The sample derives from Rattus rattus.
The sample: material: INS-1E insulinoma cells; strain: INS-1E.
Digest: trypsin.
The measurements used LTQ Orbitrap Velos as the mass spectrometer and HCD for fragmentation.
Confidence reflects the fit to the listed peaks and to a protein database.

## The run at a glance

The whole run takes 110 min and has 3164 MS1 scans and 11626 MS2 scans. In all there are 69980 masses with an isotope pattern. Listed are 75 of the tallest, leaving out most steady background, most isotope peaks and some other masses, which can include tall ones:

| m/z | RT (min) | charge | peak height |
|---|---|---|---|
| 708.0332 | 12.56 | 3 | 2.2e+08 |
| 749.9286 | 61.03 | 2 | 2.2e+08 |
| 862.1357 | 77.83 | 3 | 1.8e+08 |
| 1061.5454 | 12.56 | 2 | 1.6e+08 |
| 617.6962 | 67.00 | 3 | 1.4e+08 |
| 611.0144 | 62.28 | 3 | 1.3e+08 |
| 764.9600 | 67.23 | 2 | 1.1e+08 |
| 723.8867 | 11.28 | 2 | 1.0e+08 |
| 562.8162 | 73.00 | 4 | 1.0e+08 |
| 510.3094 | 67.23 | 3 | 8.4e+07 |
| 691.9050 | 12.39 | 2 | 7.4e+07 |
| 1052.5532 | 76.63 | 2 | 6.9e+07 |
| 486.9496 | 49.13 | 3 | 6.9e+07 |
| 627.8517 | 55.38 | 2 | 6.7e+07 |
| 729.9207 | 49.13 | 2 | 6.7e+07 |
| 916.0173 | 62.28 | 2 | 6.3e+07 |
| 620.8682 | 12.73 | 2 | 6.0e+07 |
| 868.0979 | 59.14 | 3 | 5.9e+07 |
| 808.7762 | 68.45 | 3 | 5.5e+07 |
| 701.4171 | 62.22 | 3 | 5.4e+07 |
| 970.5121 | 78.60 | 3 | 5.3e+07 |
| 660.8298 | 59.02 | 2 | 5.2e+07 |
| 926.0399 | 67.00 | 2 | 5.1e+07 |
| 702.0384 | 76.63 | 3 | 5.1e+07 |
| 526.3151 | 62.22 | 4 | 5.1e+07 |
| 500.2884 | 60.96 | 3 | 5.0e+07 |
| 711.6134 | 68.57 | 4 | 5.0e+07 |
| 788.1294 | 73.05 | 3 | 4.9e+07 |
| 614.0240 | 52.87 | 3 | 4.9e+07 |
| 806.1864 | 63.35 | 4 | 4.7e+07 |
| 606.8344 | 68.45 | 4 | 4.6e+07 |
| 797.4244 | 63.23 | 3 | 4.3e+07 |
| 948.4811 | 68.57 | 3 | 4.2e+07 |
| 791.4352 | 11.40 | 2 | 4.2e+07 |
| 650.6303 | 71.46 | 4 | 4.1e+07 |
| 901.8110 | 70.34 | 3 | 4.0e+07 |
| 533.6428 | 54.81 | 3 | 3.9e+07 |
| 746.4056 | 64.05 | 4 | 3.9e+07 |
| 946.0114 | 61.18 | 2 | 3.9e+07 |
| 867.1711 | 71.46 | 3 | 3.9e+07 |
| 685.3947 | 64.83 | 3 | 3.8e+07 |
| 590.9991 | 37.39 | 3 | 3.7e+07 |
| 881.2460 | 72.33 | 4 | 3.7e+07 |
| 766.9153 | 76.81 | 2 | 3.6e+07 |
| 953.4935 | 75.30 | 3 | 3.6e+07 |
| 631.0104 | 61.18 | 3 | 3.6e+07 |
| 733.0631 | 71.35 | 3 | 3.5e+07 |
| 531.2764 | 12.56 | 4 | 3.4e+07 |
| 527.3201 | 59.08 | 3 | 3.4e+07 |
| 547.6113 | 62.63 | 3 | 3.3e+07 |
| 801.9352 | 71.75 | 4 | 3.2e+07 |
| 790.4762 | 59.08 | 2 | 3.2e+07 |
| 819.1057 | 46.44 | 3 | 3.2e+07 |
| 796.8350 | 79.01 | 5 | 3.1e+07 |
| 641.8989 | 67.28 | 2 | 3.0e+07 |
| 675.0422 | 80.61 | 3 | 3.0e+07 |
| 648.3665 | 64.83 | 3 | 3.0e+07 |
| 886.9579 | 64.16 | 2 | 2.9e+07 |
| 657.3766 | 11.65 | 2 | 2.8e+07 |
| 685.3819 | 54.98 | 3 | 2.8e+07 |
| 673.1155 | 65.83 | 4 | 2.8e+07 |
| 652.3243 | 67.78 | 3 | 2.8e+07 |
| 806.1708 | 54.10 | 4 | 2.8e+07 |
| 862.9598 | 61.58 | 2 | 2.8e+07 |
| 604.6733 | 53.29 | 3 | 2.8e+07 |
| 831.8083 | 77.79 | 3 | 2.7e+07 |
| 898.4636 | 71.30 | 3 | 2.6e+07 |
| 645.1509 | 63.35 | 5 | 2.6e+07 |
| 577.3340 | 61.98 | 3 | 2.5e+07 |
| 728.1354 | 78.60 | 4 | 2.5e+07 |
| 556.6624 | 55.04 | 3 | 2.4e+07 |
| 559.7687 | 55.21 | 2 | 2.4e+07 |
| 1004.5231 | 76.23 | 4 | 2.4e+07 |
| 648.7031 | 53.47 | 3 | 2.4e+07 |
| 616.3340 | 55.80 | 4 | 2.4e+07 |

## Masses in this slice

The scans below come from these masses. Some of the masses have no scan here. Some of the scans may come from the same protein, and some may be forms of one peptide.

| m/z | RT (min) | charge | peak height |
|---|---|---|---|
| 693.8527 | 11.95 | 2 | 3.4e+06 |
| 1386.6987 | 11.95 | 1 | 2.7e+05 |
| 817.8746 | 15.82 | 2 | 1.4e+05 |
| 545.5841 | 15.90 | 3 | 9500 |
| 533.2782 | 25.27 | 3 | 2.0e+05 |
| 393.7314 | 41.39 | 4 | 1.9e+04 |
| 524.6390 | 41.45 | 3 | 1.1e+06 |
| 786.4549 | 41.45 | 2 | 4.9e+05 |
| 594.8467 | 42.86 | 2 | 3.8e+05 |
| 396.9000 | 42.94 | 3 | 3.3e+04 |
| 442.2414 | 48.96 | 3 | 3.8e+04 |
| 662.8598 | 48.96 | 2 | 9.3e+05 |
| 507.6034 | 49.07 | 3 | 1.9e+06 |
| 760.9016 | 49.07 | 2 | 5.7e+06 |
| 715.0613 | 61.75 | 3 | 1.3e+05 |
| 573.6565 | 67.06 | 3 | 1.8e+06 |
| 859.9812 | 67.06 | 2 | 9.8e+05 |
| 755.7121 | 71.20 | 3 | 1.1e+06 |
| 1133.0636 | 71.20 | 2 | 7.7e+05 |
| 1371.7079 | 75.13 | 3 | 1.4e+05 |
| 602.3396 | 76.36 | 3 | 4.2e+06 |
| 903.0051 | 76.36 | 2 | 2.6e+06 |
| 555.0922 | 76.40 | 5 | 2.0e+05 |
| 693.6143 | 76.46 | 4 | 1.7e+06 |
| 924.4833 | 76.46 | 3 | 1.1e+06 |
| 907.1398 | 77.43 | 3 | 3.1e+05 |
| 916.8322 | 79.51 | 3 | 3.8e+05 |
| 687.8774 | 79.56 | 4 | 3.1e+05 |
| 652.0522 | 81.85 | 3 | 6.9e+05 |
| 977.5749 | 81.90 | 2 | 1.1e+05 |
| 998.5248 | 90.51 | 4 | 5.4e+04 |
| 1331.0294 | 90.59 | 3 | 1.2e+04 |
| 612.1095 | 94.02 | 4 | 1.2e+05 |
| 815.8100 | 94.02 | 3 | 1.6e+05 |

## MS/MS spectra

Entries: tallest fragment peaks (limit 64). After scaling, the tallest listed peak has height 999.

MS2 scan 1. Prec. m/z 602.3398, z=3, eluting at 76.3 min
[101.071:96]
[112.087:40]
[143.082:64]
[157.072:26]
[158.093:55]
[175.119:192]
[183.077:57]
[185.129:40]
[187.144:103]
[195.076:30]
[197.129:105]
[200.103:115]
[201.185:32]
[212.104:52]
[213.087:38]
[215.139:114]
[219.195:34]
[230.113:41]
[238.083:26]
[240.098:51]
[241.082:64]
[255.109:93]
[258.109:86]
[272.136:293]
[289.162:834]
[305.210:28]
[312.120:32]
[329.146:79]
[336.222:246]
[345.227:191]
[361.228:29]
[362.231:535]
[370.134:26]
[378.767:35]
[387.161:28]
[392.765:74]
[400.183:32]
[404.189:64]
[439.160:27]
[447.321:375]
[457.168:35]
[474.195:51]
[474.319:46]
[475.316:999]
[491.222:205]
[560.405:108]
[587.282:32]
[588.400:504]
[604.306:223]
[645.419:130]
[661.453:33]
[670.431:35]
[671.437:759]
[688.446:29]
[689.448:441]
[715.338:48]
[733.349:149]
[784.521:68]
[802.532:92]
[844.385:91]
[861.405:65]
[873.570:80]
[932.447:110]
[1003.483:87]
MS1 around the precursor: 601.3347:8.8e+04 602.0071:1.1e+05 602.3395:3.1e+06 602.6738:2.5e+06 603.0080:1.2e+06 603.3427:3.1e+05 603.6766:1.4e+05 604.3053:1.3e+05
Best match: (itraq8)-GLITIAAQELSDNR (prob. 99%)
Protein: Copine-2 (Cpne2, F1M1L9, Rattus norvegicus)
Identified fragments:
[101.071:96] "imm Q"
[112.087:40] "imm R-NH3"
[143.082:64] "int. AA"
[157.072:26] "?"
[158.093:55] "y1-NH3"
[175.119:192] "y1"
[183.077:57] "?"
[185.129:40] "int. IA"
[187.144:103] "int. IT-CO"
[195.076:30] "?"
[197.129:105] "int. IT-H2O"
[200.103:115] "int. AQ"
[201.185:32] "?"
[212.104:52] "?"
[213.087:38] "?"
[215.139:114] "int. IT"
[219.195:34] "?"
[230.113:41] "int. QE-CO"
[238.083:26] "?"
[240.098:51] "int. QE-H2O"
[241.082:64] "?"
[255.109:93] "?"
[258.109:86] "int. QE"
[272.136:293] "y2-NH3"
[289.162:834] "y2"
[305.210:28] "cleaved tag"
[312.120:32] "?"
[329.146:79] "int. AQE"
[336.222:246] "?"
[345.227:191] "?"
[361.228:29] "?"
[362.231:535] "b1"
[370.134:26] "?"
[378.767:35] "?"
[387.161:28] "y3-NH3"
[392.765:74] "?"
[400.183:32] "int. AAQE"
[404.189:64] "y3"
[439.160:27] "?"
[447.321:375] "a2"
[457.168:35] "?"
[474.195:51] "y4-NH3"
[474.319:46] "?"
[475.316:999] "b2"
[491.222:205] "y4"
[560.405:108] "a3"
[587.282:32] "y5-NH3"
[588.400:504] "b3"
[604.306:223] "y5"
[645.419:130] "?"
[661.453:33] "a4"
[670.431:35] "?"
[671.437:759] "b4-H2O"
[688.446:29] "?"
[689.448:441] "b4"
[715.338:48] "y6-H2O"
[733.349:149] "y6"
[784.521:68] "b5-H2O"
[802.532:92] "b5"
[844.385:91] "y7-NH3"
[861.405:65] "y7"
[873.570:80] "b6"
[932.447:110] "y8"
[1003.483:87] "y9"

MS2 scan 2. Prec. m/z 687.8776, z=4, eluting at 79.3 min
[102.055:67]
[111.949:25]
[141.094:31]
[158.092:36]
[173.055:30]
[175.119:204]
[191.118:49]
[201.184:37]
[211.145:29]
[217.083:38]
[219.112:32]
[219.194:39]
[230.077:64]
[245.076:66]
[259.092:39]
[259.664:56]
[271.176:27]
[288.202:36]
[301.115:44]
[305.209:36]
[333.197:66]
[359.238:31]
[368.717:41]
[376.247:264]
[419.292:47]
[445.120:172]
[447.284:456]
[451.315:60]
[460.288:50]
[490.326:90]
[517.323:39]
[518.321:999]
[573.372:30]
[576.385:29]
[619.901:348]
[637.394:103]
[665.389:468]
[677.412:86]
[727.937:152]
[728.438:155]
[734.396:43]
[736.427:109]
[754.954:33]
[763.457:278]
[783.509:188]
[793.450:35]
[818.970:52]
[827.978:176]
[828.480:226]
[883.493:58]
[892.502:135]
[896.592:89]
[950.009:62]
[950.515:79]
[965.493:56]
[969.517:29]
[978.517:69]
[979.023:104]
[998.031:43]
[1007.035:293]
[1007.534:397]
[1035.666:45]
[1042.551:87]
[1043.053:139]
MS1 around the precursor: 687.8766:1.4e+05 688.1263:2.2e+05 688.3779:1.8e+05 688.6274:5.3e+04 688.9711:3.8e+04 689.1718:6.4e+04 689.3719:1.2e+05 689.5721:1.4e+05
Best match: (itraq8)-AAAFAGGDEEATDSVRLPLLTALR (prob. 99%)
Protein: Trophoblast glycoprotein-like (Tpbgl, A0ABK0LGD9, Rattus norvegicus)
Identified fragments:
[102.055:67] "imm E"
[111.949:25] "?"
[141.094:31] "?"
[158.092:36] "y1-NH3"
[173.055:30] "int. GD"
[175.119:204] "y1"
[191.118:49] "int. AF-CO"
[201.184:37] "?"
[211.145:29] "int. LP"
[217.083:38] "int. TD"
[219.112:32] "int. AF"
[219.194:39] "?"
[230.077:64] "int. GGD"
[245.076:66] "int. DE"
[259.092:39] "int. EE"
[259.664:56] "?"
[271.176:27] "y2-NH3"
[288.202:36] "y2"
[301.115:44] "int. AGGD"
[305.209:36] "cleaved tag"
[333.197:66] "?"
[359.238:31] "y3"
[368.717:41] "?"
[376.247:264] "b1"
[419.292:47] "a2"
[445.120:172] "?"
[447.284:456] "b2"
[451.315:60] "?"
[460.288:50] "y4"
[490.326:90] "a3"
[517.323:39] "?"
[518.321:999] "b3"
[573.372:30] "y5"
[576.385:29] "y10++"
[619.901:348] "y11++"
[637.394:103] "a4"
[665.389:468] "b4"
[677.412:86] "y12++"
[727.937:152] "y13++"
[728.438:155] "y13++ iso1"
[734.396:43] "?"
[736.427:109] "b5"
[754.954:33] "?"
[763.457:278] "y14++"
[783.509:188] "y7"
[793.450:35] "b6"
[818.970:52] "y15-H2O++"
[827.978:176] "y15++"
[828.480:226] "y15++ iso1"
[883.493:58] "y16-H2O++"
[892.502:135] "y16++"
[896.592:89] "y8"
[950.009:62] "y17++"
[950.515:79] "y17++ iso1"
[965.493:56] "b8"
[969.517:29] "y18-H2O++"
[978.517:69] "y18++"
[979.023:104] "y18++ iso1"
[998.031:43] "y19-H2O++"
[1007.035:293] "y19++"
[1007.534:397] "y19++ iso1"
[1035.666:45] "y9-NH3"
[1042.551:87] "y20++"
[1043.053:139] "y20++ iso1"

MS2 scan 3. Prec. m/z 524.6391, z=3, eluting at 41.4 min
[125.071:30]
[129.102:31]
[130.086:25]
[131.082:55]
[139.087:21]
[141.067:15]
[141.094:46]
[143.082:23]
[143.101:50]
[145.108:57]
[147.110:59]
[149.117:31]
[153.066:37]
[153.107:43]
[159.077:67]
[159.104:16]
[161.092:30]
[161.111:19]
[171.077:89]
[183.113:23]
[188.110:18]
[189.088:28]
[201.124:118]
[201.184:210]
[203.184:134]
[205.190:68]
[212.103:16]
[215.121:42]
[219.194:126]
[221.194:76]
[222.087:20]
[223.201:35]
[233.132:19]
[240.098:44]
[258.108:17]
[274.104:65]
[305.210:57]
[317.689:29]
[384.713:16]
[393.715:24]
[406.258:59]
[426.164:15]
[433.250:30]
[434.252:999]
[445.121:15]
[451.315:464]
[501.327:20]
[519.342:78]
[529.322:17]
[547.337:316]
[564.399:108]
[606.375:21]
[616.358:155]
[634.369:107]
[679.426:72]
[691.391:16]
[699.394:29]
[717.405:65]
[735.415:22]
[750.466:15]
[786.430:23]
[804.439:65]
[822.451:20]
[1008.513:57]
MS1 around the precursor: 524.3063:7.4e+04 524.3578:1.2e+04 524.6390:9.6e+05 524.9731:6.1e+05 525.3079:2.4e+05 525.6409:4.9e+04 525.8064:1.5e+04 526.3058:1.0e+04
Best match: (itraq8)-EISTSADIK(itraq8) (prob. 99%)
Protein: E3 ubiquitin-protein ligase RAD18 (Rad18, A0JPN0, Rattus norvegicus)
Identified fragments:
[125.071:30] "?"
[129.102:31] "?"
[130.086:25] "?"
[131.082:55] "int. SA-CO"
[139.087:21] "?"
[141.067:15] "int. SA-H2O"
[141.094:46] "?"
[143.082:23] "?"
[143.101:50] "?"
[145.108:57] "?"
[147.110:59] "?"
[149.117:31] "?"
[153.066:37] "?"
[153.107:43] "?"
[159.077:67] "int. SA"
[159.104:16] "?"
[161.092:30] "int. ST-CO"
[161.111:19] "?"
[171.077:89] "int. ST-H2O"
[183.113:23] "int. IS-H2O"
[188.110:18] "?"
[189.088:28] "int. ST"
[201.124:118] "int. IS"
[201.184:210] "?"
[203.184:134] "?"
[205.190:68] "?"
[212.103:16] "?"
[215.121:42] "?"
[219.194:126] "?"
[221.194:76] "?"
[222.087:20] "?"
[223.201:35] "?"
[233.132:19] "?"
[240.098:44] "?"
[258.108:17] "?"
[274.104:65] "int. SAD"
[305.210:57] "cleaved tag"
[317.689:29] "?"
[384.713:16] "?"
[393.715:24] "?"
[406.258:59] "a1"
[426.164:15] "?"
[433.250:30] "?"
[434.252:999] "b1"
[445.121:15] "?"
[451.315:464] "y1"
[501.327:20] "?"
[519.342:78] "a2"
[529.322:17] "b2-H2O"
[547.337:316] "b2"
[564.399:108] "y2"
[606.375:21] "a3"
[616.358:155] "b3-H2O"
[634.369:107] "b3"
[679.426:72] "y3"
[691.391:16] "?"
[699.394:29] "?"
[717.405:65] "b4-H2O"
[735.415:22] "b4"
[750.466:15] "y4"
[786.430:23] "?"
[804.439:65] "b5-H2O"
[822.451:20] "b5"
[1008.513:57] "b7"

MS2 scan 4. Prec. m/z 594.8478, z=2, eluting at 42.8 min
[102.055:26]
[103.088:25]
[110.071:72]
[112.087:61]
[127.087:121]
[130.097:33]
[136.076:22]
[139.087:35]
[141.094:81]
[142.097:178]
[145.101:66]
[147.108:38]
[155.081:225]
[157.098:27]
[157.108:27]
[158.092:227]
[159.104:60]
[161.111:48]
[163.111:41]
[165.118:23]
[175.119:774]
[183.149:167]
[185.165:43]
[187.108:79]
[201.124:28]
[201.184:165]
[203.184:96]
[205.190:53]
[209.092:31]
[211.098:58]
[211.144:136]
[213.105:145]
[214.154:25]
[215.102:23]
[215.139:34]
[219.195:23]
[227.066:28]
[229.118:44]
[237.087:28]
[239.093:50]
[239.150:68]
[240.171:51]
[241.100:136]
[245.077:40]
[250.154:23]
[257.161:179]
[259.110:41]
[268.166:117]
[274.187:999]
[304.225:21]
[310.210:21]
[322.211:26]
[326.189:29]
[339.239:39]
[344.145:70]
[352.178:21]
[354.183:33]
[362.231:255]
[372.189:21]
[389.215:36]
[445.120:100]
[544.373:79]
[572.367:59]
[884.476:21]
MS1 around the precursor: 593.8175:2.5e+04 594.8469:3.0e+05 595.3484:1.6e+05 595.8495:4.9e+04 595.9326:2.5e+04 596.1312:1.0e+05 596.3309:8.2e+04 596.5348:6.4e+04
Best match: (itraq8)-GPLVEDVR (prob. 99%)
Protein: Chromodomain helicase DNA binding protein 9 (Chd9, A0A0G2JXQ2, Rattus norvegicus)
Identified fragments:
[102.055:26] "imm E"
[103.088:25] "?"
[110.071:72] "?"
[112.087:61] "imm R-NH3"
[127.087:121] "?"
[130.097:33] "?"
[136.076:22] "?"
[139.087:35] "?"
[141.094:81] "?"
[142.097:178] "?"
[145.101:66] "?"
[147.108:38] "?"
[155.081:225] "?"
[157.098:27] "?"
[157.108:27] "y1-H2O"
[158.092:227] "y1-NH3"
[159.104:60] "?"
[161.111:48] "?"
[163.111:41] "?"
[165.118:23] "?"
[175.119:774] "y1"
[183.149:167] "int. PL-CO"
[185.165:43] "?"
[187.108:79] "int. DV-CO"
[201.124:28] "int. VE-CO"
[201.184:165] "?"
[203.184:96] "?"
[205.190:53] "?"
[209.092:31] "?"
[211.098:58] "?"
[211.144:136] "int. PL"
[213.105:145] "?"
[214.154:25] "?"
[215.102:23] "int. DV"
[215.139:34] "?"
[219.195:23] "?"
[227.066:28] "int. ED-H2O"
[229.118:44] "int. VE"
[237.087:28] "?"
[239.093:50] "?"
[239.150:68] "?"
[240.171:51] "?"
[241.100:136] "?"
[245.077:40] "int. ED"
[250.154:23] "?"
[257.161:179] "y2-NH3"
[259.110:41] "?"
[268.166:117] "?"
[274.187:999] "y2"
[304.225:21] "?"
[310.210:21] "int. PLV"
[322.211:26] "?"
[326.189:29] "?"
[339.239:39] "?"
[344.145:70] "int. VED"
[352.178:21] "?"
[354.183:33] "?"
[362.231:255] "b1"
[372.189:21] "y3-NH3"
[389.215:36] "y3"
[445.120:100] "?"
[544.373:79] "a3"
[572.367:59] "b3"
[884.476:21] "?"

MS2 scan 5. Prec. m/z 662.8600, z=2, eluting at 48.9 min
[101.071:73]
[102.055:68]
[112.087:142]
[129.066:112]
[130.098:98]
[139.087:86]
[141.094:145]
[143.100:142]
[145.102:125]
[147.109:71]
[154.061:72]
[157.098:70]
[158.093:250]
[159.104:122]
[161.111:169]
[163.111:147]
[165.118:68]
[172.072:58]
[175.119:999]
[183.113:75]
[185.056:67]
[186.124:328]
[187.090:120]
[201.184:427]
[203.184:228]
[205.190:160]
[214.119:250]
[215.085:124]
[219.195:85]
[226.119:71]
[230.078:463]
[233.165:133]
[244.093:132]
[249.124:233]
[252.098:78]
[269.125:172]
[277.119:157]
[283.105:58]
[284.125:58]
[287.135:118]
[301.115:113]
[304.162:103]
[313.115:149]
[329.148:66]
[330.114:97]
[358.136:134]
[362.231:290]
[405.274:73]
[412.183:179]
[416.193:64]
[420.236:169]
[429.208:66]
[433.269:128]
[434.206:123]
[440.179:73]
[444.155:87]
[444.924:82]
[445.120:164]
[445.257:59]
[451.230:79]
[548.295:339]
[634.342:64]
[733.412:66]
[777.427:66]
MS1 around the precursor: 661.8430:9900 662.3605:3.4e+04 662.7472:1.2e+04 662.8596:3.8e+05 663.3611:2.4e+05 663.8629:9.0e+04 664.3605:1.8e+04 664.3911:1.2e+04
Best match: (itraq8)-GADNVIFER (prob. 99%)
Protein: Phospholipid-transporting ATPase (Atp8a2, A0A8I5ZQP3, Rattus norvegicus)
Identified fragments:
[101.071:73] "?"
[102.055:68] "imm E"
[112.087:142] "imm R-NH3"
[129.066:112] "?"
[130.098:98] "?"
[139.087:86] "?"
[141.094:145] "?"
[143.100:142] "?"
[145.102:125] "?"
[147.109:71] "?"
[154.061:72] "?"
[157.098:70] "?"
[158.093:250] "y1-NH3"
[159.104:122] "?"
[161.111:169] "?"
[163.111:147] "?"
[165.118:68] "?"
[172.072:58] "?"
[175.119:999] "y1"
[183.113:75] "?"
[185.056:67] "?"
[186.124:328] "?"
[187.090:120] "?"
[201.184:427] "?"
[203.184:228] "?"
[205.190:160] "?"
[214.119:250] "?"
[215.085:124] "?"
[219.195:85] "?"
[226.119:71] "?"
[230.078:463] "?"
[233.165:133] "?"
[244.093:132] "?"
[249.124:233] "?"
[252.098:78] "?"
[269.125:172] "?"
[277.119:157] "?"
[283.105:58] "?"
[284.125:58] "?"
[287.135:118] "y2-NH3"
[301.115:113] "int. ADN"
[304.162:103] "y2"
[313.115:149] "?"
[329.148:66] "int. DNV"
[330.114:97] "?"
[358.136:134] "?"
[362.231:290] "b1"
[405.274:73] "a2"
[412.183:179] "?"
[416.193:64] "?"
[420.236:169] "?"
[429.208:66] "?"
[433.269:128] "b2"
[434.206:123] "y3-NH3"
[440.179:73] "?"
[444.155:87] "?"
[444.924:82] "?"
[445.120:164] "?"
[445.257:59] "?"
[451.230:79] "y3"
[548.295:339] "b3"
[634.342:64] "?"
[733.412:66] "?"
[777.427:66] "y6"

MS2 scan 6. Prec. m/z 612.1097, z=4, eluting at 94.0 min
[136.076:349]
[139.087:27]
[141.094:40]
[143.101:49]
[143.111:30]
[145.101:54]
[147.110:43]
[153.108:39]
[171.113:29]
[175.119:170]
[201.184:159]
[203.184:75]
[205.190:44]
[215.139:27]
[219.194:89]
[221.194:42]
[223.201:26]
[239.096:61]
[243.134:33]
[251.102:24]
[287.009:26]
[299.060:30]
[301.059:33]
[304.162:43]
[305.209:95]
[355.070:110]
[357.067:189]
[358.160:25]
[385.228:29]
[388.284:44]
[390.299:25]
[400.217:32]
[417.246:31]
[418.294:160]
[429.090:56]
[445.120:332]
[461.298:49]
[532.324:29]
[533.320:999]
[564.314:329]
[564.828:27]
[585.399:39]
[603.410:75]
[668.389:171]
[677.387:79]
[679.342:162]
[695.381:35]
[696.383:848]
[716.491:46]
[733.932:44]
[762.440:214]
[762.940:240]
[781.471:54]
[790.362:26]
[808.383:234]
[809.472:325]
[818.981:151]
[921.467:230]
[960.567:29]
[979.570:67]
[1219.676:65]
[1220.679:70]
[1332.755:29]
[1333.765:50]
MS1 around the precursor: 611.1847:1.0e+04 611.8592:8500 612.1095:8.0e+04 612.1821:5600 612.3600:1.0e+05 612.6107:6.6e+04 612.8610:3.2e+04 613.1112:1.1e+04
Best match: (itraq8)-LDYILGLK(itraq8)IEDFLER (prob. 99%)
Protein: Small ribosomal subunit protein uS4 (Rps9, P29314, Rattus norvegicus)
Identified fragments:
[136.076:349] "imm Y"
[139.087:27] "?"
[141.094:40] "?"
[143.101:49] "?"
[143.111:30] "?"
[145.101:54] "?"
[147.110:43] "?"
[153.108:39] "?"
[171.113:29] "int. LG"
[175.119:170] "y1"
[201.184:159] "?"
[203.184:75] "?"
[205.190:44] "?"
[215.139:27] "int. IE-CO"
[219.194:89] "?"
[221.194:42] "?"
[223.201:26] "?"
[239.096:61] "?"
[243.134:33] "int. IE"
[251.102:24] "?"
[287.009:26] "?"
[299.060:30] "?"
[301.059:33] "?"
[304.162:43] "y2"
[305.209:95] "cleaved tag"
[355.070:110] "?"
[357.067:189] "?"
[358.160:25] "int. IED"
[385.228:29] "?"
[388.284:44] "?"
[390.299:25] "a1"
[400.217:32] "y3-NH3"
[417.246:31] "y3"
[418.294:160] "b1"
[429.090:56] "?"
[445.120:332] "?"
[461.298:49] "?"
[532.324:29] "?"
[533.320:999] "b2"
[564.314:329] "y4"
[564.828:27] "?"
[585.399:39] "?"
[603.410:75] "int. GLK(itraq8)"
[668.389:171] "a3"
[677.387:79] "y8++"
[679.342:162] "y5"
[695.381:35] "?"
[696.383:848] "b3"
[716.491:46] "int. LGLK(itraq8)"
[733.932:44] "y9++"
[762.440:214] "y10++"
[762.940:240] "y10++ iso1"
[781.471:54] "a4"
[790.362:26] "?"
[808.383:234] "y6"
[809.472:325] "b4"
[818.981:151] "y11++"
[921.467:230] "y7"
[960.567:29] "?"
[979.570:67] "b6"
[1219.676:65] "?"
[1220.679:70] "?"
[1332.755:29] "?"
[1333.765:50] "?"

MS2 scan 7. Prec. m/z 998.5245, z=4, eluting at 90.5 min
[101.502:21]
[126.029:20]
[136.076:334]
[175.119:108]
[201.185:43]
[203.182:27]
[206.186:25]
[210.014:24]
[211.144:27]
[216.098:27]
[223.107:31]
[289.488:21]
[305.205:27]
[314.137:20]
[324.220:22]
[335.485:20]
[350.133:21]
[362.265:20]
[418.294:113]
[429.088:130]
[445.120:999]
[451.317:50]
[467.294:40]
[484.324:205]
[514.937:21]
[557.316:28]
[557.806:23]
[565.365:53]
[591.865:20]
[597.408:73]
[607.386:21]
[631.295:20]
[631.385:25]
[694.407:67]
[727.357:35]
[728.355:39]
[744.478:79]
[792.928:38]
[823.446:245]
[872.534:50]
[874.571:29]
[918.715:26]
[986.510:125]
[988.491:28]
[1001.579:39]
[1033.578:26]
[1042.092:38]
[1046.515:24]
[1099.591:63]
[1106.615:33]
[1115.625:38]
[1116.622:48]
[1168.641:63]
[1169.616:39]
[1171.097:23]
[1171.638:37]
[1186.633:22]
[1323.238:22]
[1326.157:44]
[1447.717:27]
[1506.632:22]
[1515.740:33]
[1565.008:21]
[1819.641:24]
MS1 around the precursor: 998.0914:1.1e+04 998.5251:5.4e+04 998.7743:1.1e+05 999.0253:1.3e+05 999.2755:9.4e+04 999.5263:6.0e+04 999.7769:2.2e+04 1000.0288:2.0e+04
Best match: (itraq8)-LFEEYISYSSQEETQANRVALLNEQFLPLVR (prob. 90%)
Protein: HEAT repeat-containing protein 1 (Heatr1, M0R3U0, Rattus norvegicus)
Identified fragments:
[101.502:21] "?"
[126.029:20] "?"
[136.076:334] "imm Y"
[175.119:108] "y1"
[201.185:43] "?"
[203.182:27] "?"
[206.186:25] "?"
[210.014:24] "?"
[211.144:27] "int. LP"
[216.098:27] "int. SQ"
[223.107:31] "?"
[289.488:21] "?"
[305.205:27] "?"
[314.137:20] "?"
[324.220:22] "?"
[335.485:20] "?"
[350.133:21] "?"
[362.265:20] "?"
[418.294:113] "b1"
[429.088:130] "?"
[445.120:999] "?"
[451.317:50] "?"
[467.294:40] "y4-NH3"
[484.324:205] "y4"
[514.937:21] "?"
[557.316:28] "?"
[557.806:23] "?"
[565.365:53] "b2"
[591.865:20] "?"
[597.408:73] "y5"
[607.386:21] "?"
[631.295:20] "?"
[631.385:25] "?"
[694.407:67] "b3"
[727.357:35] "?"
[728.355:39] "?"
[744.478:79] "y6"
[792.928:38] "?"
[823.446:245] "b4"
[872.534:50] "y7"
[874.571:29] "?"
[918.715:26] "?"
[986.510:125] "b5"
[988.491:28] "?"
[1001.579:39] "y8"
[1033.578:26] "?"
[1042.092:38] "?"
[1046.515:24] "?"
[1099.591:63] "b6"
[1106.615:33] "?"
[1115.625:38] "y9"
[1116.622:48] "y9 iso1"
[1168.641:63] "?"
[1169.616:39] "?"
[1171.097:23] "?"
[1171.638:37] "?"
[1186.633:22] "b7"
[1323.238:22] "?"
[1326.157:44] "?"
[1447.717:27] "?"
[1506.632:22] "?"
[1515.740:33] "?"
[1565.008:21] "?"
[1819.641:24] "?"

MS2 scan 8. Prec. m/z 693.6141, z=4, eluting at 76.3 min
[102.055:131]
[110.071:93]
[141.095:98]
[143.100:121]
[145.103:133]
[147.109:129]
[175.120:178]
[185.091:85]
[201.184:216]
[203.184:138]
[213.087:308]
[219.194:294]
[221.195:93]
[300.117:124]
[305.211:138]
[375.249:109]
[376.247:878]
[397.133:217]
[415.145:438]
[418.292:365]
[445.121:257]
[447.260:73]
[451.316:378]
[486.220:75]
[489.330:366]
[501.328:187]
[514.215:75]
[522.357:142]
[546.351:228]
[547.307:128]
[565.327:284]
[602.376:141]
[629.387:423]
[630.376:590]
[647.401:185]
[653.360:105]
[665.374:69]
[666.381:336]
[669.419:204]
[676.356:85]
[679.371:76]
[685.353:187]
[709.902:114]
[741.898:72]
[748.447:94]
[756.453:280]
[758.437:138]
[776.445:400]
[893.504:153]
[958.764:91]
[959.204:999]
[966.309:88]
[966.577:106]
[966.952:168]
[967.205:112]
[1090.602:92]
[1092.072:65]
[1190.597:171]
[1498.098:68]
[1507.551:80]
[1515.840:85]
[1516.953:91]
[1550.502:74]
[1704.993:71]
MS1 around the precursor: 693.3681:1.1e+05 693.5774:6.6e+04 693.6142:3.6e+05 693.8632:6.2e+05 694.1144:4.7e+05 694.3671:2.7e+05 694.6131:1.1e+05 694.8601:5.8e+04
Best match: (itraq8)-AIGTEPDSDVLSEIM(ox)HSFAK(itraq8) (prob. 99%)
Protein: Importin 5 (Ipo5, A0ABK0LAL4, Rattus norvegicus)
Identified fragments:
[102.055:131] "imm E"
[110.071:93] "imm H"
[141.095:98] "?"
[143.100:121] "?"
[145.103:133] "?"
[147.109:129] "?"
[175.120:178] "?"
[185.091:85] "?"
[201.184:216] "?"
[203.184:138] "?"
[213.087:308] "?"
[219.194:294] "?"
[221.195:93] "?"
[300.117:124] "int. PDS"
[305.211:138] "cleaved tag"
[375.249:109] "?"
[376.247:878] "b1"
[397.133:217] "?"
[415.145:438] "int. PDSD"
[418.292:365] "?"
[445.121:257] "?"
[447.260:73] "y5++"
[451.316:378] "y1"
[486.220:75] "?"
[489.330:366] "b2"
[501.328:187] "?"
[514.215:75] "int. PDSDV"
[522.357:142] "y2"
[546.351:228] "b3"
[547.307:128] "?"
[565.327:284] "?"
[602.376:141] "?"
[629.387:423] "b4-H2O"
[630.376:590] "?"
[647.401:185] "b4"
[653.360:105] "y9-CH4SO++"
[665.374:69] "?"
[666.381:336] "?"
[669.419:204] "y3"
[676.356:85] "y9-H2O++"
[679.371:76] "?"
[685.353:187] "y9++"
[709.902:114] "y10-CH4SO++"
[741.898:72] "y10++"
[748.447:94] "a5"
[756.453:280] "y4"
[758.437:138] "b5-H2O"
[776.445:400] "b5"
[893.504:153] "y5"
[958.764:91] "?"
[959.204:999] "?"
[966.309:88] "?"
[966.577:106] "?"
[966.952:168] "?"
[967.205:112] "?"
[1090.602:92] "?"
[1092.072:65] "?"
[1190.597:171] "b9"
[1498.098:68] "?"
[1507.551:80] "?"
[1515.840:85] "?"
[1516.953:91] "?"
[1550.502:74] "?"
[1704.993:71] "?"

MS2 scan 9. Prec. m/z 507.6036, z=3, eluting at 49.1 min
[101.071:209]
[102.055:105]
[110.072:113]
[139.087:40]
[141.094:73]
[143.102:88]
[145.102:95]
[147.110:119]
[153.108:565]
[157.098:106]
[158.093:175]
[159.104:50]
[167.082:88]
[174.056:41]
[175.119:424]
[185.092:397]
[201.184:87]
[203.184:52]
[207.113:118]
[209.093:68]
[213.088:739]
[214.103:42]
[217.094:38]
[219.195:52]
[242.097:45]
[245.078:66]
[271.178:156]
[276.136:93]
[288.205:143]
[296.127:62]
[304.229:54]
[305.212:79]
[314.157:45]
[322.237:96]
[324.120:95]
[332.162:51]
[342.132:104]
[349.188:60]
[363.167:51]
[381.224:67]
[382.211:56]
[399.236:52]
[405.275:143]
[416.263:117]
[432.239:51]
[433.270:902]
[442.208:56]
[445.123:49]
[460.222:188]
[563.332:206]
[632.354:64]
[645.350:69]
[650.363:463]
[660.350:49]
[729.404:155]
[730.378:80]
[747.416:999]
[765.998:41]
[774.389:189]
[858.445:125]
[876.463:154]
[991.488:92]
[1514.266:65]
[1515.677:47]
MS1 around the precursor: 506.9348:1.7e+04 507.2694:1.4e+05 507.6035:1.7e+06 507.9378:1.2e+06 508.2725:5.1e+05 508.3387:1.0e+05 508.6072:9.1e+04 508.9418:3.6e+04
Best match: (itraq8)-QPDEPSFQIR (prob. 99%)
Protein: small monomeric GTPase (Rab37, A0A8I6ALE4, Rattus norvegicus)
Identified fragments:
[101.071:209] "imm Q"
[102.055:105] "imm E"
[110.072:113] "?"
[139.087:40] "?"
[141.094:73] "?"
[143.102:88] "?"
[145.102:95] "?"
[147.110:119] "?"
[153.108:565] "?"
[157.098:106] "int. PS-CO"
[158.093:175] "y1-NH3"
[159.104:50] "?"
[167.082:88] "int. PS-H2O"
[174.056:41] "?"
[175.119:424] "y1"
[185.092:397] "int. PS"
[201.184:87] "?"
[203.184:52] "?"
[207.113:118] "?"
[209.093:68] "?"
[213.088:739] "int. PD"
[214.103:42] "?"
[217.094:38] "?"
[219.195:52] "?"
[242.097:45] "?"
[245.078:66] "int. DE"
[271.178:156] "y2-NH3"
[276.136:93] "int. FQ"
[288.205:143] "y2"
[296.127:62] "?"
[304.229:54] "?"
[305.212:79] "cleaved tag"
[314.157:45] "?"
[322.237:96] "?"
[324.120:95] "int. PDE-H2O"
[332.162:51] "int. PSF"
[342.132:104] "int. PDE"
[349.188:60] "?"
[363.167:51] "int. SFQ"
[381.224:67] "?"
[382.211:56] "?"
[399.236:52] "y3-NH3"
[405.275:143] "a1"
[416.263:117] "y3"
[432.239:51] "?"
[433.270:902] "b1"
[442.208:56] "?"
[445.123:49] "?"
[460.222:188] "int. PSFQ"
[563.332:206] "y4"
[632.354:64] "y5-H2O"
[645.350:69] "b3"
[650.363:463] "y5"
[660.350:49] "?"
[729.404:155] "y6-H2O"
[730.378:80] "?"
[747.416:999] "y6"
[765.998:41] "?"
[774.389:189] "b4"
[858.445:125] "y7-H2O"
[876.463:154] "y7"
[991.488:92] "y8"
[1514.266:65] "?"
[1515.677:47] "?"

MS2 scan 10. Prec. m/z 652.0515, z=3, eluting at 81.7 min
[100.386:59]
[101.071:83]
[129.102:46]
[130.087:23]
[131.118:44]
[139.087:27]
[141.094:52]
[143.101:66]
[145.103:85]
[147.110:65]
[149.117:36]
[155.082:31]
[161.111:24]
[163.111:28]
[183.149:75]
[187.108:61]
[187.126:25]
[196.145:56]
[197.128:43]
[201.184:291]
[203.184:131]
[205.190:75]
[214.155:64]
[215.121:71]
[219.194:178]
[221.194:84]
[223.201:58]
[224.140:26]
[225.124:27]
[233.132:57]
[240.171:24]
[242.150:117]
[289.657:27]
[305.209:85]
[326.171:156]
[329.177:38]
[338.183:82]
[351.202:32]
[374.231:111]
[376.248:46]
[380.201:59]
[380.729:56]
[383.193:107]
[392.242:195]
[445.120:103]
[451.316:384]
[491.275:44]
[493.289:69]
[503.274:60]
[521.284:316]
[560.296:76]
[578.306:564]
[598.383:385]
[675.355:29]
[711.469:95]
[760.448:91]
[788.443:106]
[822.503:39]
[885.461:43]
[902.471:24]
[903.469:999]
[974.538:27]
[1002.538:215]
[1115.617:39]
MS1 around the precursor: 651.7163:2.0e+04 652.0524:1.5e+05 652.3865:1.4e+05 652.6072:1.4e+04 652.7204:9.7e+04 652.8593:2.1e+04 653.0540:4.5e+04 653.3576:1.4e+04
Best match: (itraq8)-SEGPIDVLQIFK(itraq8) (prob. 99%)
Protein: Poly [ADP-ribose] polymerase (Parp4, A0A096MK99, Rattus norvegicus)
Identified fragments:
[100.386:59] "?"
[101.071:83] "imm Q"
[129.102:46] "?"
[130.087:23] "?"
[131.118:44] "?"
[139.087:27] "?"
[141.094:52] "?"
[143.101:66] "?"
[145.103:85] "?"
[147.110:65] "?"
[149.117:36] "?"
[155.082:31] "int. GP"
[161.111:24] "?"
[163.111:28] "?"
[183.149:75] "?"
[187.108:61] "?"
[187.126:25] "?"
[196.145:56] "?"
[197.128:43] "?"
[201.184:291] "?"
[203.184:131] "?"
[205.190:75] "?"
[214.155:64] "int. LQ-CO"
[215.121:71] "?"
[219.194:178] "?"
[221.194:84] "?"
[223.201:58] "?"
[224.140:26] "?"
[225.124:27] "?"
[233.132:57] "?"
[240.171:24] "?"
[242.150:117] "int. LQ"
[289.657:27] "?"
[305.209:85] "cleaved tag"
[326.171:156] "int. PID"
[329.177:38] "?"
[338.183:82] "?"
[351.202:32] "?"
[374.231:111] "?"
[376.248:46] "?"
[380.201:59] "?"
[380.729:56] "?"
[383.193:107] "int. GPID"
[392.242:195] "b1"
[445.120:103] "?"
[451.316:384] "y1"
[491.275:44] "?"
[493.289:69] "a2"
[503.274:60] "b2-H2O"
[521.284:316] "b2"
[560.296:76] "b3-H2O"
[578.306:564] "b3"
[598.383:385] "y2"
[675.355:29] "b4"
[711.469:95] "y3"
[760.448:91] "a5"
[788.443:106] "b5"
[822.503:39] "y4-NH3"
[885.461:43] "b6-H2O"
[902.471:24] "?"
[903.469:999] "b6"
[974.538:27] "a7"
[1002.538:215] "b7"
[1115.617:39] "b8"

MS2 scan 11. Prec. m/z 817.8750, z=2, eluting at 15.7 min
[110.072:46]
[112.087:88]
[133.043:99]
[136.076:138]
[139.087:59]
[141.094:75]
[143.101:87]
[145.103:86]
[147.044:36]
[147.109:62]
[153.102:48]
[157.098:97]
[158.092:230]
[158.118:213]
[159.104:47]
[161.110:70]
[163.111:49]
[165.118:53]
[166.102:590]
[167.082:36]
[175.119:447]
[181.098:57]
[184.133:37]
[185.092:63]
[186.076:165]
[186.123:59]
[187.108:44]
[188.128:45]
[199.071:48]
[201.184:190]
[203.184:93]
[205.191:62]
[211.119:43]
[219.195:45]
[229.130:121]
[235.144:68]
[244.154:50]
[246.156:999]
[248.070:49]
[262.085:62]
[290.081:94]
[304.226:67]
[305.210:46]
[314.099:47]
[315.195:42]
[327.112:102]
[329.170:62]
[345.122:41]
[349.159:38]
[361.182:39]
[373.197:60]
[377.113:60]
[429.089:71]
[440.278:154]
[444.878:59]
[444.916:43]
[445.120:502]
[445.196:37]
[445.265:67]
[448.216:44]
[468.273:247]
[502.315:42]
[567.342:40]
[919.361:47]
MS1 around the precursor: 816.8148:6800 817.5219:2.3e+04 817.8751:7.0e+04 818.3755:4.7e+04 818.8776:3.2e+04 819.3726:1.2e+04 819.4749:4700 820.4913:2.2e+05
Best match: (itraq8)-YVM(ox)PSC(cam)ESDAR (prob. 99%)
Protein: SPARC-related modular calcium binding protein 1 (Smoc1, Q6IE50, Rattus norvegicus)
Identified fragments:
[110.072:46] "?"
[112.087:88] "imm R-NH3"
[133.043:99] "imm C(cam)"
[136.076:138] "imm Y"
[139.087:59] "?"
[141.094:75] "?"
[143.101:87] "?"
[145.103:86] "?"
[147.044:36] "?"
[147.109:62] "?"
[153.102:48] "?"
[157.098:97] "?"
[158.092:230] "y1-NH3"
[158.118:213] "?"
[159.104:47] "?"
[161.110:70] "?"
[163.111:49] "?"
[165.118:53] "?"
[166.102:590] "?"
[167.082:36] "?"
[175.119:447] "y1"
[181.098:57] "?"
[184.133:37] "?"
[185.092:63] "?"
[186.076:165] "?"
[186.123:59] "?"
[187.108:44] "?"
[188.128:45] "?"
[199.071:48] "?"
[201.184:190] "?"
[203.184:93] "?"
[205.191:62] "?"
[211.119:43] "?"
[219.195:45] "?"
[229.130:121] "y2-NH3"
[235.144:68] "?"
[244.154:50] "?"
[246.156:999] "y2"
[248.070:49] "?"
[262.085:62] "?"
[290.081:94] "?"
[304.226:67] "?"
[305.210:46] "cleaved tag"
[314.099:47] "?"
[315.195:42] "?"
[327.112:102] "int. PSC(cam)-H2O"
[329.170:62] "?"
[345.122:41] "int. PSC(cam)"
[349.159:38] "?"
[361.182:39] "y3"
[373.197:60] "?"
[377.113:60] "int. SC(cam)E"
[429.089:71] "?"
[440.278:154] "a1"
[444.878:59] "?"
[444.916:43] "?"
[445.120:502] "?"
[445.196:37] "?"
[445.265:67] "?"
[448.216:44] "y4"
[468.273:247] "b1"
[502.315:42] "?"
[567.342:40] "b2"
[919.361:47] "?"

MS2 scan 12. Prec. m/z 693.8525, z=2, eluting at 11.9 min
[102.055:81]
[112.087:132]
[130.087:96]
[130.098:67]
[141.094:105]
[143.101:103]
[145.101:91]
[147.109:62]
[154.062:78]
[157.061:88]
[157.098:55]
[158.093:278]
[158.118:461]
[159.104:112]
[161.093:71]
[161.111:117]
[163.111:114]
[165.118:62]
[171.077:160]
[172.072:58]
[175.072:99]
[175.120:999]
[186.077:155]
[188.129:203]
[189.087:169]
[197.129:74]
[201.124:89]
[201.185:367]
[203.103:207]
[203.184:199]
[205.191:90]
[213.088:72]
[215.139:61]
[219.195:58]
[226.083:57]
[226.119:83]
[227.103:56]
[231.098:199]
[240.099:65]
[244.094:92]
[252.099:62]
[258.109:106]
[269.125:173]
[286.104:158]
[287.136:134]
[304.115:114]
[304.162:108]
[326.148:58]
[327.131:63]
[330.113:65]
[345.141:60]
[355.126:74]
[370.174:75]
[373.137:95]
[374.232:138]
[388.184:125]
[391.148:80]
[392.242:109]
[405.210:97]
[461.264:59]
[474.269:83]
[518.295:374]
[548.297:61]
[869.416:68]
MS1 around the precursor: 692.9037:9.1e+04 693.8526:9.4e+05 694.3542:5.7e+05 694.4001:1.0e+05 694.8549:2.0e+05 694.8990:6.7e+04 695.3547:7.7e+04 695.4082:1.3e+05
Best match: (itraq8)-SSSTSDITER (prob. 99%)
Protein: Ral GTPase-activating protein subunit alpha-2 (Ralgapa2, P86411, Rattus norvegicus)
Identified fragments:
[102.055:81] "imm E"
[112.087:132] "imm R-NH3"
[130.087:96] "?"
[130.098:67] "?"
[141.094:105] "?"
[143.101:103] "?"
[145.101:91] "?"
[147.109:62] "?"
[154.062:78] "?"
[157.061:88] "?"
[157.098:55] "?"
[158.093:278] "y1-NH3"
[158.118:461] "?"
[159.104:112] "?"
[161.093:71] "?"
[161.111:117] "?"
[163.111:114] "?"
[165.118:62] "?"
[171.077:160] "?"
[172.072:58] "?"
[175.072:99] "?"
[175.120:999] "y1"
[186.077:155] "?"
[188.129:203] "?"
[189.087:169] "?"
[197.129:74] "?"
[201.124:89] "?"
[201.185:367] "?"
[203.103:207] "?"
[203.184:199] "?"
[205.191:90] "?"
[213.088:72] "?"
[215.139:61] "?"
[219.195:58] "?"
[226.083:57] "?"
[226.119:83] "?"
[227.103:56] "?"
[231.098:199] "?"
[240.099:65] "?"
[244.094:92] "?"
[252.099:62] "?"
[258.109:106] "?"
[269.125:173] "?"
[286.104:158] "int. TSD-H2O"
[287.136:134] "y2-NH3"
[304.115:114] "int. TSD"
[304.162:108] "y2"
[326.148:58] "?"
[327.131:63] "?"
[330.113:65] "?"
[345.141:60] "?"
[355.126:74] "?"
[370.174:75] "?"
[373.137:95] "?"
[374.232:138] "?"
[388.184:125] "y3-NH3"
[391.148:80] "int. STSD"
[392.242:109] "b1"
[405.210:97] "y3"
[461.264:59] "b2-H2O"
[474.269:83] "?"
[518.295:374] "y4"
[548.297:61] "b3-H2O"
[869.416:68] "b6"

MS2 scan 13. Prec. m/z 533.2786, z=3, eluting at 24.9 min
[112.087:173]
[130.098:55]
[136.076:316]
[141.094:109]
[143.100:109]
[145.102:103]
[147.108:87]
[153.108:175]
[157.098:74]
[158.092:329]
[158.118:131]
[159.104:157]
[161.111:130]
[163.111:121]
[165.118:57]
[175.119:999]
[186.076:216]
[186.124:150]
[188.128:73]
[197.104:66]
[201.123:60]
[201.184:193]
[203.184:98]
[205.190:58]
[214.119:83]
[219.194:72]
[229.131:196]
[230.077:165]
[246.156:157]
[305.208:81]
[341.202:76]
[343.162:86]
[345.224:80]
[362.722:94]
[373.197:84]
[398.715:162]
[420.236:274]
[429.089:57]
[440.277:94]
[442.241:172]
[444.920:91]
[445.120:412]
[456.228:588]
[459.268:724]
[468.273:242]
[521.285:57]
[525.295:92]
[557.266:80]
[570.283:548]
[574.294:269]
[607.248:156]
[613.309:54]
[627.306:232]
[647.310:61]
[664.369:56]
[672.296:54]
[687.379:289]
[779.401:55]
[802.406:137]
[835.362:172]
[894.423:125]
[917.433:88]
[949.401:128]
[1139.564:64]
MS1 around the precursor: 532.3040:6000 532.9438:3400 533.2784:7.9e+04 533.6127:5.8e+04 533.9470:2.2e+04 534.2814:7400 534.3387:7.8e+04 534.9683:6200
Best match: (itraq8)-YGRDDIDNVAR (prob. 99%)
Protein: SWI/SNF related, matrix associated, actin dependent regulator of chromatin, subfamily a, member 1 (Smarca1, A0A8I5YCJ3, Rattus norvegicus)
Identified fragments:
[112.087:173] "imm R-NH3"
[130.098:55] "?"
[136.076:316] "imm Y"
[141.094:109] "?"
[143.100:109] "?"
[145.102:103] "?"
[147.108:87] "?"
[153.108:175] "?"
[157.098:74] "?"
[158.092:329] "y1-NH3"
[158.118:131] "?"
[159.104:157] "?"
[161.111:130] "?"
[163.111:121] "?"
[165.118:57] "?"
[175.119:999] "y1"
[186.076:216] "?"
[186.124:150] "int. NV-CO"
[188.128:73] "?"
[197.104:66] "?"
[201.123:60] "?"
[201.184:193] "?"
[203.184:98] "?"
[205.190:58] "?"
[214.119:83] "int. NV"
[219.194:72] "?"
[229.131:196] "y2-NH3"
[230.077:165] "int. DN"
[246.156:157] "y2"
[305.208:81] "cleaved tag"
[341.202:76] "b3++"
[343.162:86] "int. IDN"
[345.224:80] "y3"
[362.722:94] "?"
[373.197:84] "?"
[398.715:162] "b4++"
[420.236:274] "?"
[429.089:57] "?"
[440.277:94] "a1"
[442.241:172] "y4-NH3"
[444.920:91] "?"
[445.120:412] "?"
[456.228:588] "b5++"
[459.268:724] "y4"
[468.273:242] "b1"
[521.285:57] "?"
[525.295:92] "b2"
[557.266:80] "y5-NH3"
[570.283:548] "b7++"
[574.294:269] "y5"
[607.248:156] "?"
[613.309:54] "?"
[627.306:232] "b8++"
[647.310:61] "?"
[664.369:56] "b3-NH3"
[672.296:54] "?"
[687.379:289] "y6"
[779.401:55] "b4-NH3"
[802.406:137] "y7"
[835.362:172] "?"
[894.423:125] "b5-NH3"
[917.433:88] "y8"
[949.401:128] "?"
[1139.564:64] "b7"

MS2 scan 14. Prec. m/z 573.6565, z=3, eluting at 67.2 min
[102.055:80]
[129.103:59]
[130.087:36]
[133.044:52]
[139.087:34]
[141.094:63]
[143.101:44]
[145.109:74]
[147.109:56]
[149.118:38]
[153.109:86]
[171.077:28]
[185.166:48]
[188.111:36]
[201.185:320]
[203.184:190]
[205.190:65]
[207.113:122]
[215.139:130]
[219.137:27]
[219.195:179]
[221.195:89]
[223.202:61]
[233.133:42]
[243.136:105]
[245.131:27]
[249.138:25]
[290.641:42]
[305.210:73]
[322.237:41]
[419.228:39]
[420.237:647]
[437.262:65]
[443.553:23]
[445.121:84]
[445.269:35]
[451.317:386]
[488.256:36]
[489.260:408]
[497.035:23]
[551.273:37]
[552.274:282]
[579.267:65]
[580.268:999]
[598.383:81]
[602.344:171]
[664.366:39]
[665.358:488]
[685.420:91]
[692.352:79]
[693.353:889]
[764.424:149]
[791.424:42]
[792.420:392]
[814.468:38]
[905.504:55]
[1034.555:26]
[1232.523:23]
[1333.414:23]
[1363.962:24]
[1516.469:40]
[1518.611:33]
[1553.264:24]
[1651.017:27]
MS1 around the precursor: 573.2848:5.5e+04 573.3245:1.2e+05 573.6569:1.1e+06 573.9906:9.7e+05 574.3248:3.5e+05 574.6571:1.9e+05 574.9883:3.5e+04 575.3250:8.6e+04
Best match: (itraq8)-DC(cam)LVLESFK(itraq8) (prob. 99%)
Protein: Phosphatidylinositol 4-phosphate 5-kinase type-1 gamma (Pip5k1c, Q5I6B8, Rattus norvegicus)
Identified fragments:
[102.055:80] "imm E"
[129.103:59] "?"
[130.087:36] "?"
[133.044:52] "imm C(cam)"
[139.087:34] "?"
[141.094:63] "?"
[143.101:44] "?"
[145.109:74] "?"
[147.109:56] "?"
[149.118:38] "?"
[153.109:86] "?"
[171.077:28] "?"
[185.166:48] "?"
[188.111:36] "?"
[201.185:320] "?"
[203.184:190] "?"
[205.190:65] "?"
[207.113:122] "?"
[215.139:130] "int. LE-CO"
[219.137:27] "?"
[219.195:179] "?"
[221.195:89] "?"
[223.202:61] "?"
[233.133:42] "?"
[243.136:105] "int. LE"
[245.131:27] "?"
[249.138:25] "?"
[290.641:42] "?"
[305.210:73] "cleaved tag"
[322.237:41] "?"
[419.228:39] "?"
[420.237:647] "b1"
[437.262:65] "?"
[443.553:23] "?"
[445.121:84] "?"
[445.269:35] "?"
[451.317:386] "y1"
[488.256:36] "?"
[489.260:408] "?"
[497.035:23] "?"
[551.273:37] "?"
[552.274:282] "a2"
[579.267:65] "?"
[580.268:999] "b2"
[598.383:81] "y2"
[602.344:171] "?"
[664.366:39] "?"
[665.358:488] "a3"
[685.420:91] "y3"
[692.352:79] "?"
[693.353:889] "b3"
[764.424:149] "a4"
[791.424:42] "?"
[792.420:392] "b4"
[814.468:38] "y4"
[905.504:55] "b5"
[1034.555:26] "b6"
[1232.523:23] "?"
[1333.414:23] "?"
[1363.962:24] "?"
[1516.469:40] "?"
[1518.611:33] "?"
[1553.264:24] "?"
[1651.017:27] "?"

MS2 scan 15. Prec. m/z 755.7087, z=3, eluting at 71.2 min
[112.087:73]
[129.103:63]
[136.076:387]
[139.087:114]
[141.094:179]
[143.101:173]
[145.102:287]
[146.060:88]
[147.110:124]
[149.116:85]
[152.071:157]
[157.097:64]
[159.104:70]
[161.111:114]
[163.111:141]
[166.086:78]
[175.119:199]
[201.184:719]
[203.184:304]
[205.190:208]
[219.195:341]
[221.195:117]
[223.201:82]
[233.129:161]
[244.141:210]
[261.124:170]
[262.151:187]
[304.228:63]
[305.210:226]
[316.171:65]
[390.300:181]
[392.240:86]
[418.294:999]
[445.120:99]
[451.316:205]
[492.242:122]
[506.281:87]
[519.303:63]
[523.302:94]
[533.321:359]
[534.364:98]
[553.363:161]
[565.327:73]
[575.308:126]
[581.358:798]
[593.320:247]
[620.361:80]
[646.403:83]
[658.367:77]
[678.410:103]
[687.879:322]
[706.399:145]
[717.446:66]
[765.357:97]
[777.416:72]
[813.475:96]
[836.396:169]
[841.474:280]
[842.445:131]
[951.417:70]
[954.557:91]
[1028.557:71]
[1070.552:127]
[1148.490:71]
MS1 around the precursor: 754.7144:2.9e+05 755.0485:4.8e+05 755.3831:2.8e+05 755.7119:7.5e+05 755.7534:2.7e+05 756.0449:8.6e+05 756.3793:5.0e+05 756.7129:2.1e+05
Best match: (itraq8)-IYPYLVM(ox)NDAC(cam)LTESR (prob. 99%)
Protein: Transformation/transcription domain-associated protein (Trrap, A0ABK0M266, Rattus norvegicus)
Identified fragments:
[112.087:73] "imm R-NH3"
[129.103:63] "?"
[136.076:387] "imm Y"
[139.087:114] "?"
[141.094:179] "?"
[143.101:173] "?"
[145.102:287] "?"
[146.060:88] "?"
[147.110:124] "?"
[149.116:85] "?"
[152.071:157] "?"
[157.097:64] "?"
[159.104:70] "?"
[161.111:114] "?"
[163.111:141] "?"
[166.086:78] "?"
[175.119:199] "y1"
[201.184:719] "?"
[203.184:304] "?"
[205.190:208] "?"
[219.195:341] "?"
[221.195:117] "?"
[223.201:82] "?"
[233.129:161] "?"
[244.141:210] "y2-H2O"
[261.124:170] "?"
[262.151:187] "y2"
[304.228:63] "?"
[305.210:226] "cleaved tag"
[316.171:65] "?"
[390.300:181] "a1"
[392.240:86] "?"
[418.294:999] "b1"
[445.120:99] "?"
[451.316:205] "?"
[492.242:122] "y4"
[506.281:87] "?"
[519.303:63] "?"
[523.302:94] "?"
[533.321:359] "?"
[534.364:98] "?"
[553.363:161] "a2"
[565.327:73] "?"
[575.308:126] "?"
[581.358:798] "b2"
[593.320:247] "?"
[620.361:80] "?"
[646.403:83] "?"
[658.367:77] "?"
[678.410:103] "b3"
[687.879:322] "?"
[706.399:145] "?"
[717.446:66] "?"
[765.357:97] "y6"
[777.416:72] "?"
[813.475:96] "a4"
[836.396:169] "y7"
[841.474:280] "b4"
[842.445:131] "?"
[951.417:70] "y8"
[954.557:91] "b5"
[1028.557:71] "?"
[1070.552:127] "?"
[1148.490:71] "y10-CH4SO"

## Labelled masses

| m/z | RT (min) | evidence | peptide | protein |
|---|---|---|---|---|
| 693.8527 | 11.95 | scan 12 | (itraq8)-SSSTSDITER | Ralgapa2 |
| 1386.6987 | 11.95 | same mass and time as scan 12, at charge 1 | (itraq8)-SSSTSDITER | Ralgapa2 |
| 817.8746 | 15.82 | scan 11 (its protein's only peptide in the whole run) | (itraq8)-YVM(ox)PSC(cam)ESDAR | Smoc1 (rests on one peptide) |
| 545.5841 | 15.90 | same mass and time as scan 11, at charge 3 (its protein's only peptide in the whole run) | (itraq8)-YVM(ox)PSC(cam)ESDAR | Smoc1 (rests on one peptide) |
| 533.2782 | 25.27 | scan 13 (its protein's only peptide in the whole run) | (itraq8)-YGRDDIDNVAR | Smarca1 (rests on one peptide) |
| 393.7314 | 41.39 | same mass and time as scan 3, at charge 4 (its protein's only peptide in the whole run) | (itraq8)-EISTSADIK(itraq8) | Rad18 (rests on one peptide) |
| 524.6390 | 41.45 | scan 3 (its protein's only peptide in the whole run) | (itraq8)-EISTSADIK(itraq8) | Rad18 (rests on one peptide) |
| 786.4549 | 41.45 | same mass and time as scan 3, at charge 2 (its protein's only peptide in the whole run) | (itraq8)-EISTSADIK(itraq8) | Rad18 (rests on one peptide) |
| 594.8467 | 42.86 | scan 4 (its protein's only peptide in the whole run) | (itraq8)-GPLVEDVR | Chd9 (rests on one peptide) |
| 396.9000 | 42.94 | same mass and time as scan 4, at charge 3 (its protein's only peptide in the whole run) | (itraq8)-GPLVEDVR | Chd9 (rests on one peptide) |
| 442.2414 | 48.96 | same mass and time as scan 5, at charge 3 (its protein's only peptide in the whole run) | (itraq8)-GADNVIFER | Atp8a2 (rests on one peptide) |
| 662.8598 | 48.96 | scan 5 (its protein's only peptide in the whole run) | (itraq8)-GADNVIFER | Atp8a2 (rests on one peptide) |
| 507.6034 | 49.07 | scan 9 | (itraq8)-QPDEPSFQIR | Rab37 |
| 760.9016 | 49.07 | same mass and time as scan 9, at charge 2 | (itraq8)-QPDEPSFQIR | Rab37 |
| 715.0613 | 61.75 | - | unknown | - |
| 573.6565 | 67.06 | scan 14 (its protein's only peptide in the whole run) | (itraq8)-DC(cam)LVLESFK(itraq8) | Pip5k1c (rests on one peptide) |
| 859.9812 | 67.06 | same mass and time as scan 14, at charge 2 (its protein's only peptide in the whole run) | (itraq8)-DC(cam)LVLESFK(itraq8) | Pip5k1c (rests on one peptide) |
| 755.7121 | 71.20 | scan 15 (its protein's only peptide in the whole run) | (itraq8)-IYPYLVM(ox)NDAC(cam)LTESR | Trrap (rests on one peptide) |
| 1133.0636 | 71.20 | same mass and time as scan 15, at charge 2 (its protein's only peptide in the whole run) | (itraq8)-IYPYLVM(ox)NDAC(cam)LTESR | Trrap (rests on one peptide) |
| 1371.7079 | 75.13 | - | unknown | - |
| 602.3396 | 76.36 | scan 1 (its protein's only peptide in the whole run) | (itraq8)-GLITIAAQELSDNR | Cpne2 (rests on one peptide) |
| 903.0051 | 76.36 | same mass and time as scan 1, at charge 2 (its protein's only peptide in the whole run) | (itraq8)-GLITIAAQELSDNR | Cpne2 (rests on one peptide) |
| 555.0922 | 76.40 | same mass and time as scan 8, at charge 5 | (itraq8)-AIGTEPDSDVLSEIM(ox)HSFAK(itraq8) | Ipo5 |
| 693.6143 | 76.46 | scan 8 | (itraq8)-AIGTEPDSDVLSEIM(ox)HSFAK(itraq8) | Ipo5 |
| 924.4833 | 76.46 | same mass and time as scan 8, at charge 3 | (itraq8)-AIGTEPDSDVLSEIM(ox)HSFAK(itraq8) | Ipo5 |
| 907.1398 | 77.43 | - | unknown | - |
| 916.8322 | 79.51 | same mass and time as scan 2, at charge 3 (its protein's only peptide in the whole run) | (itraq8)-AAAFAGGDEEATDSVRLPLLTALR | Tpbgl (rests on one peptide) |
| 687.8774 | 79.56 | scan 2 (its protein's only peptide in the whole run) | (itraq8)-AAAFAGGDEEATDSVRLPLLTALR | Tpbgl (rests on one peptide) |
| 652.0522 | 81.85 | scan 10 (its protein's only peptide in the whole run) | (itraq8)-SEGPIDVLQIFK(itraq8) | Parp4 (rests on one peptide) |
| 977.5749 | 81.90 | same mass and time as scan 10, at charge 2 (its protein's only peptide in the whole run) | (itraq8)-SEGPIDVLQIFK(itraq8) | Parp4 (rests on one peptide) |
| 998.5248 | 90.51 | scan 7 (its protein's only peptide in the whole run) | (itraq8)-LFEEYISYSSQEETQANRVALLNEQFLPLVR | Heatr1 (rests on one peptide) |
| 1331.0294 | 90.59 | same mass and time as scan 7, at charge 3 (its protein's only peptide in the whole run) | (itraq8)-LFEEYISYSSQEETQANRVALLNEQFLPLVR | Heatr1 (rests on one peptide) |
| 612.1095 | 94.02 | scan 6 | (itraq8)-LDYILGLK(itraq8)IEDFLER | Rps9 |
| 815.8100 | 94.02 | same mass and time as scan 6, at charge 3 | (itraq8)-LDYILGLK(itraq8)IEDFLER | Rps9 |